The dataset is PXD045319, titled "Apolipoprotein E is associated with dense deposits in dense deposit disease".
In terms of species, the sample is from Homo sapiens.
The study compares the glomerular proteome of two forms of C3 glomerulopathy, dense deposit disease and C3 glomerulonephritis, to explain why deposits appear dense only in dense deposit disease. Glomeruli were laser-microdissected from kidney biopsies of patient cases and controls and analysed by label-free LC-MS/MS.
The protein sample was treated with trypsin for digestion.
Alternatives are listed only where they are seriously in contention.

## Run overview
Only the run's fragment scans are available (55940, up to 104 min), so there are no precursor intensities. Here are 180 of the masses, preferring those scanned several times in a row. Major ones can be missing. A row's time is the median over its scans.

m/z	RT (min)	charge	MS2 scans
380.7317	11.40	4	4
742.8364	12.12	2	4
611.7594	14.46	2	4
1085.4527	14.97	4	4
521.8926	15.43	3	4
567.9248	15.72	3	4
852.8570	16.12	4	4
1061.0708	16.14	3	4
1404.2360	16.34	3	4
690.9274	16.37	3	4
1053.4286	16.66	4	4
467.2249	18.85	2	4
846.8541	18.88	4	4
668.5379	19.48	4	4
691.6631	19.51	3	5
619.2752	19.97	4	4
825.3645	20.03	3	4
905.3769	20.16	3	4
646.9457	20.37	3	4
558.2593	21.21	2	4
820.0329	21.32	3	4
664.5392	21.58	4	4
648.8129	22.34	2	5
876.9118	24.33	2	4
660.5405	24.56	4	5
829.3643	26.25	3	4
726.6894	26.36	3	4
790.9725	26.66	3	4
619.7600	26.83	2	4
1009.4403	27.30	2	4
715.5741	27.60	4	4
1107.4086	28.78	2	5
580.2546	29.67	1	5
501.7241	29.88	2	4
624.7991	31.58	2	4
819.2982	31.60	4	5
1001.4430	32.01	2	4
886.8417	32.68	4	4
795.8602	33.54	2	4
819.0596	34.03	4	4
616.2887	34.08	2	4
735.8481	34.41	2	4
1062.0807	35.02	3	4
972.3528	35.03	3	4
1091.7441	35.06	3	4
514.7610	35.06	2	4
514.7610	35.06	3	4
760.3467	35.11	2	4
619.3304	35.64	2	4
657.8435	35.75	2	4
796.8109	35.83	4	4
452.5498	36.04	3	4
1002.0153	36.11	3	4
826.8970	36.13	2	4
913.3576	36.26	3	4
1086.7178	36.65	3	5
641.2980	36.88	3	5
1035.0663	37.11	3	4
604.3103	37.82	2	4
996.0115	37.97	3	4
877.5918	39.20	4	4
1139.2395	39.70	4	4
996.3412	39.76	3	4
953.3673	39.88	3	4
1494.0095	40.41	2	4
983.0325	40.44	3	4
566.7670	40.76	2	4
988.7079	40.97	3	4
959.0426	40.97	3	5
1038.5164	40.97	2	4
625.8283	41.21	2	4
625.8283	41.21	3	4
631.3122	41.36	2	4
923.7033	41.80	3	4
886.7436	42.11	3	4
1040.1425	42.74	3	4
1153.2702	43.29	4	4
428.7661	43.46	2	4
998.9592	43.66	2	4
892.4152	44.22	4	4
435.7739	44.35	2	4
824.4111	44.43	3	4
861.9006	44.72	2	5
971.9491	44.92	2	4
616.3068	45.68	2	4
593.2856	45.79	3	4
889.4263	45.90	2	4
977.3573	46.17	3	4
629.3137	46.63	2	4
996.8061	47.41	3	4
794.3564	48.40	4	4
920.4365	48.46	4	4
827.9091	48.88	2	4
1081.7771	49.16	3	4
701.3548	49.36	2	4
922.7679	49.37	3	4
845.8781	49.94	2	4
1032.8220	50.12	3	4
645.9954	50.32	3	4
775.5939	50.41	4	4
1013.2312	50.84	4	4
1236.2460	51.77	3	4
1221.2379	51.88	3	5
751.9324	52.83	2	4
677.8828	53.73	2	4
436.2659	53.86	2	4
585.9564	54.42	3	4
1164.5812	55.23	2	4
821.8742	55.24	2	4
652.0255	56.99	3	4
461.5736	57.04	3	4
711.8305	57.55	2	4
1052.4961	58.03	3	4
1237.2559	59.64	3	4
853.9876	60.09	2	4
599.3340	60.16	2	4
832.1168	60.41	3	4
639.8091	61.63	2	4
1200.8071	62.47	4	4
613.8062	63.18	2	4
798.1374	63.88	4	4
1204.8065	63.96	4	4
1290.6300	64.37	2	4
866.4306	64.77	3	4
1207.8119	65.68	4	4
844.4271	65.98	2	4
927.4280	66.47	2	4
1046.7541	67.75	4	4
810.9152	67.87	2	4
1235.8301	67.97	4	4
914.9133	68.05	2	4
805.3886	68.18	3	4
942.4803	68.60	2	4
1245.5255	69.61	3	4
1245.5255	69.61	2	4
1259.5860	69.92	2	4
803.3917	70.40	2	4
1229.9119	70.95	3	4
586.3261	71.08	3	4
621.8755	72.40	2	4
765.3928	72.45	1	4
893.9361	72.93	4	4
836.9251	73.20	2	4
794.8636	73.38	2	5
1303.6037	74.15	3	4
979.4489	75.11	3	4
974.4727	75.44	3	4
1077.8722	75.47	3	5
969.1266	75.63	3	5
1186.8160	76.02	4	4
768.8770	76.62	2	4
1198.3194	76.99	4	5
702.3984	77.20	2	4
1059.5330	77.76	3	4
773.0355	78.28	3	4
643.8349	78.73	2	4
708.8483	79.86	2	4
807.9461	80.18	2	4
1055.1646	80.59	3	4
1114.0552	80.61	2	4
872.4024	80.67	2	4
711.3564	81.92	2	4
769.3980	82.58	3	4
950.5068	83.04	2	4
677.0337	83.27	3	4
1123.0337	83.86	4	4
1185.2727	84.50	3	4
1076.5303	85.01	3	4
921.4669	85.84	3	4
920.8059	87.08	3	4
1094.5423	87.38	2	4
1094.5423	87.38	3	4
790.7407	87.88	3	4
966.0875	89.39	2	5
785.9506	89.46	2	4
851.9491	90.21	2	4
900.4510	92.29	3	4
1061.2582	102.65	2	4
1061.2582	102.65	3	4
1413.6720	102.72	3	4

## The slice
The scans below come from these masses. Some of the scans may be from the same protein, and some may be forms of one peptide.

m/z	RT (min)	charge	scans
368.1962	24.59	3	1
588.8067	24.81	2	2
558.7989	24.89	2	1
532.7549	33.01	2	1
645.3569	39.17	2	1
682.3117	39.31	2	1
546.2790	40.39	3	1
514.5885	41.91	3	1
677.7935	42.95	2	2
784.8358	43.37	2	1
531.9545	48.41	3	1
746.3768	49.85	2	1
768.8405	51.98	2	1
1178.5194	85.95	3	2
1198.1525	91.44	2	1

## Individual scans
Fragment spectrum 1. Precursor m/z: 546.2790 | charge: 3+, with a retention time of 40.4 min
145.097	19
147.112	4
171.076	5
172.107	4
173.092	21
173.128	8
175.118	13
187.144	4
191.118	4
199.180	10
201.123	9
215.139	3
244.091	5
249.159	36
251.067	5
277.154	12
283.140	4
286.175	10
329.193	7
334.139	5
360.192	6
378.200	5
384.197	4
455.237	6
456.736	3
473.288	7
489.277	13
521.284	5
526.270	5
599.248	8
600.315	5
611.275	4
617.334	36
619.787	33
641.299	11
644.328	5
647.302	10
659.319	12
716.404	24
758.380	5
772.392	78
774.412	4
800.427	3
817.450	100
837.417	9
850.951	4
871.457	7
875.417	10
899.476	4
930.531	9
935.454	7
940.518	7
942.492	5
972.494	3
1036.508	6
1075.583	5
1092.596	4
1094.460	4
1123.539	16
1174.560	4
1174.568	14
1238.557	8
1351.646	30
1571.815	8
Matches:
#1 TALIN(+0.98)STGEEVAM(+15.99)RK | 0.99
Explained peaks:
| m/z | ion |
|---|---|
| 145.097 | a2 |
| 147.112 | y1 |
| 173.092 | b2 |
| 286.175 | b3 |
| 521.284 | y4 |
| 611.275 | y11-NH3++ |
| 619.787 | y11++ |
| 871.457 | y8-CH4SO |
| 935.454 | y8 |
| 1036.508 | y9 |
| 1123.539 | y10 |
| 1174.568 | y11-CH4SO |
| 1238.557 | y11 |
| 1351.646 | y12 |

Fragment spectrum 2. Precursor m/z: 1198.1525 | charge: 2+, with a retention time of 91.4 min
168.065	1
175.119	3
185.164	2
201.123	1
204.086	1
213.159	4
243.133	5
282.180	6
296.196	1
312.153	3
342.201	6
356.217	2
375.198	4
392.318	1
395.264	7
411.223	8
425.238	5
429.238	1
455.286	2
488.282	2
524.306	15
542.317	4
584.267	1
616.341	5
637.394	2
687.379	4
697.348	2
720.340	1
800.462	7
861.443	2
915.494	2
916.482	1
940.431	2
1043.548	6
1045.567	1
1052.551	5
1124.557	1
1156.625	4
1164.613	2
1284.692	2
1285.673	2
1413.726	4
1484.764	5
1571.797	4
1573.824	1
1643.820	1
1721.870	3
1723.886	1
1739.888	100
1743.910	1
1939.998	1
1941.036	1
Matches:
#1 VSDKEKIDQLQEELLHTQLK with an M+1 precursor | 0.70
Explained peaks:
| m/z | ion |
|---|---|
| 687.379 | b6 |
| 800.462 | b7 |
| 915.494 | b8 |
| 1043.548 | b9 |
| 1156.625 | b10 |
| 1284.692 | b11 |
| 1413.726 | b12 |

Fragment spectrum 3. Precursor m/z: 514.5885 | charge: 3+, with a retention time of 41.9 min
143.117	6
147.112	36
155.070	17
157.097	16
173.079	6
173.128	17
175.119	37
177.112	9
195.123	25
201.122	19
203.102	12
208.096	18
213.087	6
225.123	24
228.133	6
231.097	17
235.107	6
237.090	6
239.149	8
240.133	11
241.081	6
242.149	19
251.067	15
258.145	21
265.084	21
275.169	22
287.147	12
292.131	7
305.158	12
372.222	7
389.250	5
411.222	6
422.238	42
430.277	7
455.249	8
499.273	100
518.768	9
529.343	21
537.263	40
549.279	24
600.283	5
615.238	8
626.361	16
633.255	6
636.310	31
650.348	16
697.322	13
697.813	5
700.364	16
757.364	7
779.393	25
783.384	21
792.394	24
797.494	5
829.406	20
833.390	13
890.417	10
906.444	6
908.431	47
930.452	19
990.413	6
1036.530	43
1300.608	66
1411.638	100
Matches:
#1 LQTM(+31.99)KEELDFQK | 0.90
Explained peaks:
| m/z | ion |
|---|---|
| 147.112 | y1 |
| 225.123 | b2-NH3 |
| 237.090 | int(TM(+31.99)-CO) |
| 242.149 | b2 |
| 258.145 | y2-NH3 |
| 265.084 | int(TM(+31.99)) |
| 275.169 | y2 |
| 292.131 | int(M(+31.99)K) |
| 422.238 | y3 |
| 518.768 | y8++ |
| 537.263 | y4 |
| 600.283 | y9++ |
| 650.348 | y5 |
| 779.393 | y6 |
| 890.417 | y7-H2O |
| 908.431 | y7 |
| 1036.530 | y8 |
| 1300.608 | y10 |
| 1411.638 | y11-NH3 |

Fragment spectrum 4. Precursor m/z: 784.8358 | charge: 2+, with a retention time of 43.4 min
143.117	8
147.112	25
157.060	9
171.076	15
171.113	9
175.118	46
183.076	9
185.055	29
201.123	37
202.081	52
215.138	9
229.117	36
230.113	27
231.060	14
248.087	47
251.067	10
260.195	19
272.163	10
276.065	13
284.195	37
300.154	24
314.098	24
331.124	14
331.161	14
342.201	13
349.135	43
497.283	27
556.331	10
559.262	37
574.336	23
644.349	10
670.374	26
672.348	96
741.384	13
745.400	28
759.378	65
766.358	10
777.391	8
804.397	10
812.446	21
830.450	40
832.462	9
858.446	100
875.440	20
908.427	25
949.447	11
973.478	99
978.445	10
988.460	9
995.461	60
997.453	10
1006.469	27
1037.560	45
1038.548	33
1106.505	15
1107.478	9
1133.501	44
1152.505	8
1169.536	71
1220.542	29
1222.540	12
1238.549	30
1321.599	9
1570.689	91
Matches:
#1 SNEDQSM(+31.99)GNWQIK | 0.90
Explained peaks:
| m/z | ion |
|---|---|
| 147.112 | y1 |
| 185.055 | b2-NH3 |
| 202.081 | b2 |
| 260.195 | y2 |
| 314.098 | b3-NH3 |
| 331.124 | b3 |
| 574.336 | y4 |
| 745.400 | y6 |
| 908.427 | y7 |
| 978.445 | y8-NH3 |
| 995.461 | y8 |
| 1106.505 | y9-NH3 |
| 1220.542 | y10-H2O |
| 1238.549 | y10 |

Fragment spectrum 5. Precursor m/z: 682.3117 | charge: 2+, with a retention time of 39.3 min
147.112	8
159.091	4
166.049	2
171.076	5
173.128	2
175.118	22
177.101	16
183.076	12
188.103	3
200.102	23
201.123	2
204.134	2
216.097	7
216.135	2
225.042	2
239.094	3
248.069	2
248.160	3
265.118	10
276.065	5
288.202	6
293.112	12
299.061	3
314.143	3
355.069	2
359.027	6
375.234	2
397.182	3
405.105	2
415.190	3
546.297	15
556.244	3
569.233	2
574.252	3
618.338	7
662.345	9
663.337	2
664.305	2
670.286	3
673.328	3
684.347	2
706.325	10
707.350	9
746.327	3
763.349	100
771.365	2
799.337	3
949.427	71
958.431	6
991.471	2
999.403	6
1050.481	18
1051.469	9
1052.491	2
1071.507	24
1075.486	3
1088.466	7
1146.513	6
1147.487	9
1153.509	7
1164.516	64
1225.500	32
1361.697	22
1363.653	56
Matches:
#1 AQNTWGC(+57.02)GNSLR | 0.99
Explained peaks:
| m/z | ion |
|---|---|
| 159.091 | imm W |
| 173.128 | int(SL-CO) |
| 175.118 | y1 |
| 183.076 | b2-NH3 |
| 188.103 | int(NT-CO) |
| 200.102 | b2 |
| 201.123 | int(SL) |
| 216.097 | int(NT) |
| 288.202 | y2 |
| 314.143 | b3 |
| 375.234 | y3 |
| 397.182 | b4-H2O |
| 415.190 | b4 |
| 546.297 | y5 |
| 574.252 | y10-NH3++ |
| 706.325 | y6 |
| 746.327 | y7-NH3 |
| 763.349 | y7 |
| 949.427 | y8 |
| 1050.481 | y9 |
| 1146.513 | y10-H2O |
| 1147.487 | y10-NH3 |
| 1164.516 | y10 |

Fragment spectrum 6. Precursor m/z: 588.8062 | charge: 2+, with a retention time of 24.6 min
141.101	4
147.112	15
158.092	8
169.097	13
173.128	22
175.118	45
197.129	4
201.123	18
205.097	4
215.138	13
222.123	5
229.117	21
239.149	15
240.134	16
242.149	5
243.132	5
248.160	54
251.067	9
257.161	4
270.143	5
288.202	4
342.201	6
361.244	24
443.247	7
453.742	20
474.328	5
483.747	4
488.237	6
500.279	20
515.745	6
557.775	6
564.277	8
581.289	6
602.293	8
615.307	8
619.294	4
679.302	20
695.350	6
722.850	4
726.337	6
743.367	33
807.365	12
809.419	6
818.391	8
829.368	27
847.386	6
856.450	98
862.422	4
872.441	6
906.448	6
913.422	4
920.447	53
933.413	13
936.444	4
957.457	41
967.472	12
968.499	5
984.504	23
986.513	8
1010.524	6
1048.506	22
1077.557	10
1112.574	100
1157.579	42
Matches:
#1 KQLQDEM(+15.99)LR | 0.99
Explained peaks:
| m/z | ion |
|---|---|
| 158.092 | y1-NH3 |
| 175.118 | y1 |
| 239.149 | b2-H2O |
| 240.134 | b2-NH3 |
| 257.161 | b2 |
| 288.202 | y2 |
| 500.279 | y4-CH4SO |
| 564.277 | y4 |
| 615.307 | y5-CH4SO |
| 679.302 | y5 |
| 743.367 | y6-CH4SO |
| 807.365 | y6 |
| 856.450 | y7-CH4SO |
| 920.447 | y7 |
| 984.504 | y8-CH4SO |
| 1048.506 | y8 |

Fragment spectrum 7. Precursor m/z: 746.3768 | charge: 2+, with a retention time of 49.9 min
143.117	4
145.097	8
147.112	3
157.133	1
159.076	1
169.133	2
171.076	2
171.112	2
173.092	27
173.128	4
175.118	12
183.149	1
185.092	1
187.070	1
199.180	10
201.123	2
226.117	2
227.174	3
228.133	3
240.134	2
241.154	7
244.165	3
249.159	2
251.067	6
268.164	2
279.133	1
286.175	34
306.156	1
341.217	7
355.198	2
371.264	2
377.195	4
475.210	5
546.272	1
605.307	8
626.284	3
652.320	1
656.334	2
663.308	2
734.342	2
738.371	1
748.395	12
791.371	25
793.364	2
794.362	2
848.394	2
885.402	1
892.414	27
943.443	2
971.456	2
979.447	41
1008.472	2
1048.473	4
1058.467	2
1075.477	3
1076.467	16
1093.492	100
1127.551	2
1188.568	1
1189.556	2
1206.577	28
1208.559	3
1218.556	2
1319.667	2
Relative to scan 1, this peptide measures about 145.08 Da lighter. Recurring here: scan 1's b2 and b3. Shifted by that mass: scan 1's y11 to 1093.492 (y10 here), y12 to 1206.577 (y11 here).
Matches:
#1 TALINSTGEEVAMR | 0.99
Explained peaks:
| m/z | ion |
|---|---|
| 143.117 | int(VA-CO) |
| 145.097 | a2 |
| 159.076 | int(TG) |
| 171.112 | int(VA) |
| 173.092 | b2 |
| 175.118 | y1 |
| 187.070 | int(GE) |
| 199.180 | int(LI-CO) |
| 227.174 | int(LI) |
| 228.133 | int(IN) |
| 268.164 | b3-H2O |
| 286.175 | b3 |
| 306.156 | y2 |
| 341.217 | int(LIN) |
| 377.195 | y3 |
| 605.307 | y5 |
| 734.342 | y6 |
| 791.371 | y7 |
| 892.414 | y8 |
| 979.447 | y9 |
| 1075.477 | y10-H2O |
| 1076.467 | y10-NH3 |
| 1093.492 | y10 |
| 1188.568 | y11-H2O |
| 1189.556 | y11-NH3 |
| 1206.577 | y11 |
| 1319.667 | y12 |

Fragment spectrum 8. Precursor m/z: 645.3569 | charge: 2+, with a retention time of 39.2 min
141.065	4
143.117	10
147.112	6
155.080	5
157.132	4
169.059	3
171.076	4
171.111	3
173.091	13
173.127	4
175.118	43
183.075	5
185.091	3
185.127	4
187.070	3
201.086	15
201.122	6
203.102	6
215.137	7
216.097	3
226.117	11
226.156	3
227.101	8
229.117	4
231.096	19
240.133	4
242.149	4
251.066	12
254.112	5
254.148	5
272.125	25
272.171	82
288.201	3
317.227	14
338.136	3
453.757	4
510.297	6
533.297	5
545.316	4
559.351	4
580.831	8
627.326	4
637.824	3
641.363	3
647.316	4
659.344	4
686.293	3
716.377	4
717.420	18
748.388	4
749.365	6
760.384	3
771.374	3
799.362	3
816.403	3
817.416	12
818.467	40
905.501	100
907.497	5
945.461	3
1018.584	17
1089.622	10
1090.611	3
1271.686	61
Matches:
#1 EAALSTALSEK(+14.02)R | 0.90
Explained peaks:
| m/z | ion |
|---|---|
| 157.132 | int(AL-CO) |
| 173.091 | a2 |
| 173.127 | int(LS-CO) |
| 175.118 | y1 |
| 183.075 | b2-H2O |
| 185.127 | int(AL) |
| 201.086 | b2 |
| 201.122 | int(LS) |
| 254.112 | b3-H2O |
| 272.125 | b3 |
| 317.227 | y2 |
| 533.297 | y4 |
| 545.316 | y10++ |
| 580.831 | y11++ |
| 717.420 | y6 |
| 818.467 | y7 |
| 905.501 | y8 |
| 1018.584 | y9 |
| 1089.622 | y10 |

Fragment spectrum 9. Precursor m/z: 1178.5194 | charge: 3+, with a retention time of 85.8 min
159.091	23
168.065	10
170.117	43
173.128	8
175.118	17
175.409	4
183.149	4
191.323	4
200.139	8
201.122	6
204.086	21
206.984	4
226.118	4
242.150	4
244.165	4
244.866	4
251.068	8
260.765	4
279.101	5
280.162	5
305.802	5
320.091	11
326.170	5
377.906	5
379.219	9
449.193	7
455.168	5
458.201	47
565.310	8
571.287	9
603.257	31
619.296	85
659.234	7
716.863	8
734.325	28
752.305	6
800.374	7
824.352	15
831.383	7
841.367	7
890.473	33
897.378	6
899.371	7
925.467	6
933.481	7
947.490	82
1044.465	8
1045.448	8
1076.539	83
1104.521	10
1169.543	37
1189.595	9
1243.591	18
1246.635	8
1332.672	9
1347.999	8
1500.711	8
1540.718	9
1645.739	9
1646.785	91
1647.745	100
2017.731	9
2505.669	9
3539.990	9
Matches: unknown

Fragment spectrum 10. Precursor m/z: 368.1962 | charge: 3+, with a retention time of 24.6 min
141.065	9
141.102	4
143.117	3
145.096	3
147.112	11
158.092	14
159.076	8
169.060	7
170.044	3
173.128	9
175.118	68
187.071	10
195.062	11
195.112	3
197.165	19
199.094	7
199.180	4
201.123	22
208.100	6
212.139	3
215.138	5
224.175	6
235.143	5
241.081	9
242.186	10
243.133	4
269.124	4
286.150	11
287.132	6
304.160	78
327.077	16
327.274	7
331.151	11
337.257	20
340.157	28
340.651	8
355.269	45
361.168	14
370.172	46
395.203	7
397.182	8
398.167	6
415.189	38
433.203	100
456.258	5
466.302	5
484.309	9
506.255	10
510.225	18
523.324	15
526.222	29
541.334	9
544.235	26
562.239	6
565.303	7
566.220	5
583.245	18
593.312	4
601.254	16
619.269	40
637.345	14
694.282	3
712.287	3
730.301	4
Matches:
#1 KLLEGEEER | 0.99
Explained peaks:
| m/z | ion |
|---|---|
| 158.092 | y1-NH3 |
| 159.076 | int(EG-CO) |
| 169.060 | int(EG-H2O) |
| 175.118 | y1 |
| 187.071 | int(EG) |
| 208.100 | y3-H2O++ |
| 215.138 | int(LE-CO) |
| 224.175 | b2-H2O |
| 242.186 | b2 |
| 243.133 | int(LE) |
| 286.150 | y2-H2O |
| 287.132 | y2-NH3 |
| 304.160 | y2 |
| 327.274 | a3 |
| 337.257 | b3-H2O |
| 355.269 | b3 |
| 415.189 | y3-H2O |
| 433.203 | y3 |
| 466.302 | b4-H2O |
| 484.309 | b4 |
| 523.324 | b5-H2O |
| 541.334 | b5 |
| 544.235 | y4-H2O |
| 601.254 | y5-H2O |
| 619.269 | y5 |
| 730.301 | y6-H2O |

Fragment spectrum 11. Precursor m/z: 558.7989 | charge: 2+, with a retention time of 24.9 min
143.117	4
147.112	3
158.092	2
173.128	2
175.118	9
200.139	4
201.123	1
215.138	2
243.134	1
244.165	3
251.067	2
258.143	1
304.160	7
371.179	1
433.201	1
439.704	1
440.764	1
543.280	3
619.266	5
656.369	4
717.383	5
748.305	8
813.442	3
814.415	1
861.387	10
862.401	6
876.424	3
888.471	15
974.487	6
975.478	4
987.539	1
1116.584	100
Relative to scan 10, this peptide measures about 14.02 Da heavier. The peaks in common include scan 10's y1, y2, y3 and y5.
Matches:
#1 K(+14.02)LLEGEEER | 0.90
Explained peaks:
| m/z | ion |
|---|---|
| 158.092 | y1-NH3 |
| 175.118 | y1 |
| 304.160 | y2 |
| 433.201 | y3 |
| 619.266 | y5 |
| 748.305 | y6 |
| 813.442 | b7 |
| 861.387 | y7 |
| 974.487 | y8 |
| 1116.584 | parent |

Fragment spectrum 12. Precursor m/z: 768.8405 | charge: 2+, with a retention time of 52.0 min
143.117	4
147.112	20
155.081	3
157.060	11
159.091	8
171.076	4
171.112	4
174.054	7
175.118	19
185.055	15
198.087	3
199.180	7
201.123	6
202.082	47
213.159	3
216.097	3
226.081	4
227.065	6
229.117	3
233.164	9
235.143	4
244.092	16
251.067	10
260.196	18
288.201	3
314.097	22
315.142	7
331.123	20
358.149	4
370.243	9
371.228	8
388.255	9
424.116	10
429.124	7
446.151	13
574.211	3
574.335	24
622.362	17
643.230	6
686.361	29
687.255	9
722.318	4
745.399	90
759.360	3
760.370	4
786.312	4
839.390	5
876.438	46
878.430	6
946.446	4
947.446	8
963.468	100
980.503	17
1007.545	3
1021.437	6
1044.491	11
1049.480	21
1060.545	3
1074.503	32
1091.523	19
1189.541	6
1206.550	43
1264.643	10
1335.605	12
Against scan 4, this peptide measures about 31.99 Da lighter. Shared peaks include that scan's b2, b3, y1, y2, y4 and y6. Shifted by that mass: scan 4's y7 to 876.438, y8 to 963.468, y10 to 1206.550.
Matches:
#1 SNEDQSMGNWQIK | 0.99
Explained peaks:
| m/z | ion |
|---|---|
| 147.112 | y1 |
| 159.091 | imm W |
| 185.055 | b2-NH3 |
| 198.087 | int(QS-H2O) |
| 202.082 | b2 |
| 216.097 | int(QS) |
| 226.081 | int(NE-H2O) |
| 244.092 | int(NE) |
| 260.196 | y2 |
| 314.097 | b3-NH3 |
| 315.142 | int(WQ) |
| 331.123 | b3 |
| 358.149 | int(GNW) |
| 370.243 | y3-H2O |
| 371.228 | y3-NH3 |
| 388.255 | y3 |
| 429.124 | b4-NH3 |
| 446.151 | b4 |
| 574.211 | b5 |
| 574.335 | y4 |
| 643.230 | b6-H2O |
| 745.399 | y6 |
| 876.438 | y7 |
| 946.446 | y8-NH3 |
| 963.468 | y8 |
| 1074.503 | y9-NH3 |
| 1091.523 | y9 |
| 1189.541 | y10-NH3 |
| 1206.550 | y10 |
| 1335.605 | y11 |

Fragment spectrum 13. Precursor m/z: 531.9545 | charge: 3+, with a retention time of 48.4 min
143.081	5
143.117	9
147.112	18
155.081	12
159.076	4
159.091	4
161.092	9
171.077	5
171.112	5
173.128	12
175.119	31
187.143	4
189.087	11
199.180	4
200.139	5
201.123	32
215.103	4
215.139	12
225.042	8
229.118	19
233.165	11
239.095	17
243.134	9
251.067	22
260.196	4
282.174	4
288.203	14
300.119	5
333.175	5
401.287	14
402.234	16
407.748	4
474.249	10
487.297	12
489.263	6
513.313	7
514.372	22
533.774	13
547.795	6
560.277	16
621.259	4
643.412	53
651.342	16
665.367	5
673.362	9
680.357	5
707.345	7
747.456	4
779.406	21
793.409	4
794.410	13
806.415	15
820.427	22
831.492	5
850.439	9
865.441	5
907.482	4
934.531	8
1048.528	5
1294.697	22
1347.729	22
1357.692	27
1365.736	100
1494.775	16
Matches:
#1 VEASISK(+14.02)ANSFLGEK | 0.85
Explained peaks:
| m/z | ion |
|---|---|
| 147.112 | y1 |
| 201.123 | a2 |
| 229.118 | b2 |
| 333.175 | y3 |
| 547.795 | y10++ |
| 651.342 | b13-NH3++ |
| 680.357 | y6 |
| 794.410 | y7 |
| 865.441 | y8 |
| 1294.697 | y12 |
| 1347.729 | y13-H2O |
| 1365.736 | y13 |
| 1494.775 | y14 |

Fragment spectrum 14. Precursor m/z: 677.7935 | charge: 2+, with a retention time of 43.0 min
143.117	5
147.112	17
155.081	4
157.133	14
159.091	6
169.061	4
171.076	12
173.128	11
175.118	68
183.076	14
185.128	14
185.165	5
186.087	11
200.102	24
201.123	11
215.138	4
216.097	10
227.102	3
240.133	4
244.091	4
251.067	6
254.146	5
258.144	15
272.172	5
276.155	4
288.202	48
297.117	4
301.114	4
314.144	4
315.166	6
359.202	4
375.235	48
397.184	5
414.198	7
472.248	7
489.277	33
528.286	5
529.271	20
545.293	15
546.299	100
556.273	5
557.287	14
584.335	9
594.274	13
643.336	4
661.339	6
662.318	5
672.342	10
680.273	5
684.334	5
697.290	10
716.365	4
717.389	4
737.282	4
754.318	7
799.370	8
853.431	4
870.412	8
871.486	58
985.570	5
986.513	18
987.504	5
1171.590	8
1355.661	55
Against scan 5, this peptide measures about 9.04 Da lighter. Shared peaks include that scan's b2, b3, y1, y2, y3 and y5. Shifted by that mass: scan 5's y6 to 697.290, y7 to 754.318.
Matches:
#1 AQNTWGC(+47.98)GNSLR | 0.90
Explained peaks:
| m/z | ion |
|---|---|
| 159.091 | imm W |
| 173.128 | int(SL-CO) |
| 175.118 | y1 |
| 183.076 | b2-NH3 |
| 200.102 | b2 |
| 201.123 | int(SL) |
| 216.097 | int(NT) |
| 288.202 | y2 |
| 297.117 | b3-NH3 |
| 314.144 | b3 |
| 315.166 | int(NSL) |
| 375.235 | y3 |
| 397.184 | b4-H2O |
| 472.248 | y4-NH3 |
| 489.277 | y4 |
| 528.286 | y5-H2O |
| 529.271 | y5-NH3 |
| 546.299 | y5 |
| 697.290 | y6 |
| 737.282 | y7-NH3 |
| 754.318 | y7 |

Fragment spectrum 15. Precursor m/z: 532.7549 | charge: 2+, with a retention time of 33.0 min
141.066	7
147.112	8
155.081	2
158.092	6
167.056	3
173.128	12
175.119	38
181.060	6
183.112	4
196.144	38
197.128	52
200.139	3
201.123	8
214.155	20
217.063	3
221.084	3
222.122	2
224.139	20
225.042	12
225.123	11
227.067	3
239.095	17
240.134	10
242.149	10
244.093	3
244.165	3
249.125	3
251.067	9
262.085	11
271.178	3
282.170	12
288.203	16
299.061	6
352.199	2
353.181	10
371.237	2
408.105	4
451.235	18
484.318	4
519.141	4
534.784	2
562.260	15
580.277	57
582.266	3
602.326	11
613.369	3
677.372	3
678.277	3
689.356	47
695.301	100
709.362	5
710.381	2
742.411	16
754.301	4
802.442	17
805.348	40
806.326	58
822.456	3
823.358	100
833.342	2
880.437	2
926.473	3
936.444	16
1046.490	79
Matches:
#1 QLQDEM(+31.99)LR | 0.90
Explained peaks:
| m/z | ion |
|---|---|
| 158.092 | y1-NH3 |
| 175.119 | y1 |
| 214.155 | a2 |
| 224.139 | b2-H2O |
| 225.123 | b2-NH3 |
| 242.149 | b2 |
| 244.093 | int(QD) |
| 271.178 | y2-NH3 |
| 288.203 | y2 |
| 352.199 | b3-H2O |
| 353.181 | b3-NH3 |
| 408.105 | int(DEM(+31.99)) |
| 451.235 | y3 |
| 562.260 | y4-H2O |
| 580.277 | y4 |
| 678.277 | y5-NH3 |
| 695.301 | y5 |
| 805.348 | y6-H2O |
| 806.326 | y6-NH3 |
| 823.358 | y6 |
| 936.444 | y7 |

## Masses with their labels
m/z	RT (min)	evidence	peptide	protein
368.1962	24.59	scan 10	KLLEGEEER	LMNA (or a close relative)
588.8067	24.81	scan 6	KQLQDEM(+15.99)LR	LMNA
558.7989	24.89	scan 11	K(+14.02)LLEGEEER	LMNA (or a close relative)
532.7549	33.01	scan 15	QLQDEM(+31.99)LR	LMNA
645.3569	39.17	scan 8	EAALSTALSEK(+14.02)R	LMNA
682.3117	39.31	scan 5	AQNTWGC(+57.02)GNSLR	LMNA
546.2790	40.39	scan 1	TALIN(+0.98)STGEEVAM(+15.99)RK	LMNA
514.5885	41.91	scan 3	LQTM(+31.99)KEELDFQK	LMNA
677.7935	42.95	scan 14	AQNTWGC(+47.98)GNSLR	LMNA
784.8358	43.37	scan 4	SNEDQSM(+31.99)GNWQIK	LMNA
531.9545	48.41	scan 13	VEASISK(+14.02)ANSFLGEK	C4A
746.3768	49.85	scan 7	TALINSTGEEVAMR	LMNA
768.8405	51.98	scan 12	SNEDQSMGNWQIK	LMNA
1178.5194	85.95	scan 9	not assigned	-
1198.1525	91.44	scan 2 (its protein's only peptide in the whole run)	VSDKEKIDQLQEELLHTQLK with an M+1 precursor (uncertain)	OPA1, if the peptide is right (rests on one peptide)

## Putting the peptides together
- Scans 1, 3, 4, 5, 6, 7, 8, 10, 11, 12, 14 and 15: 9 peptides of Prelamin-A/C (LMNA, P02545). These scans cover residues 145-156, 181-189, 197-208, 378-386, 458-470 and 516-542 of its 664 residues. 1 of the peptides could also come from a close relative.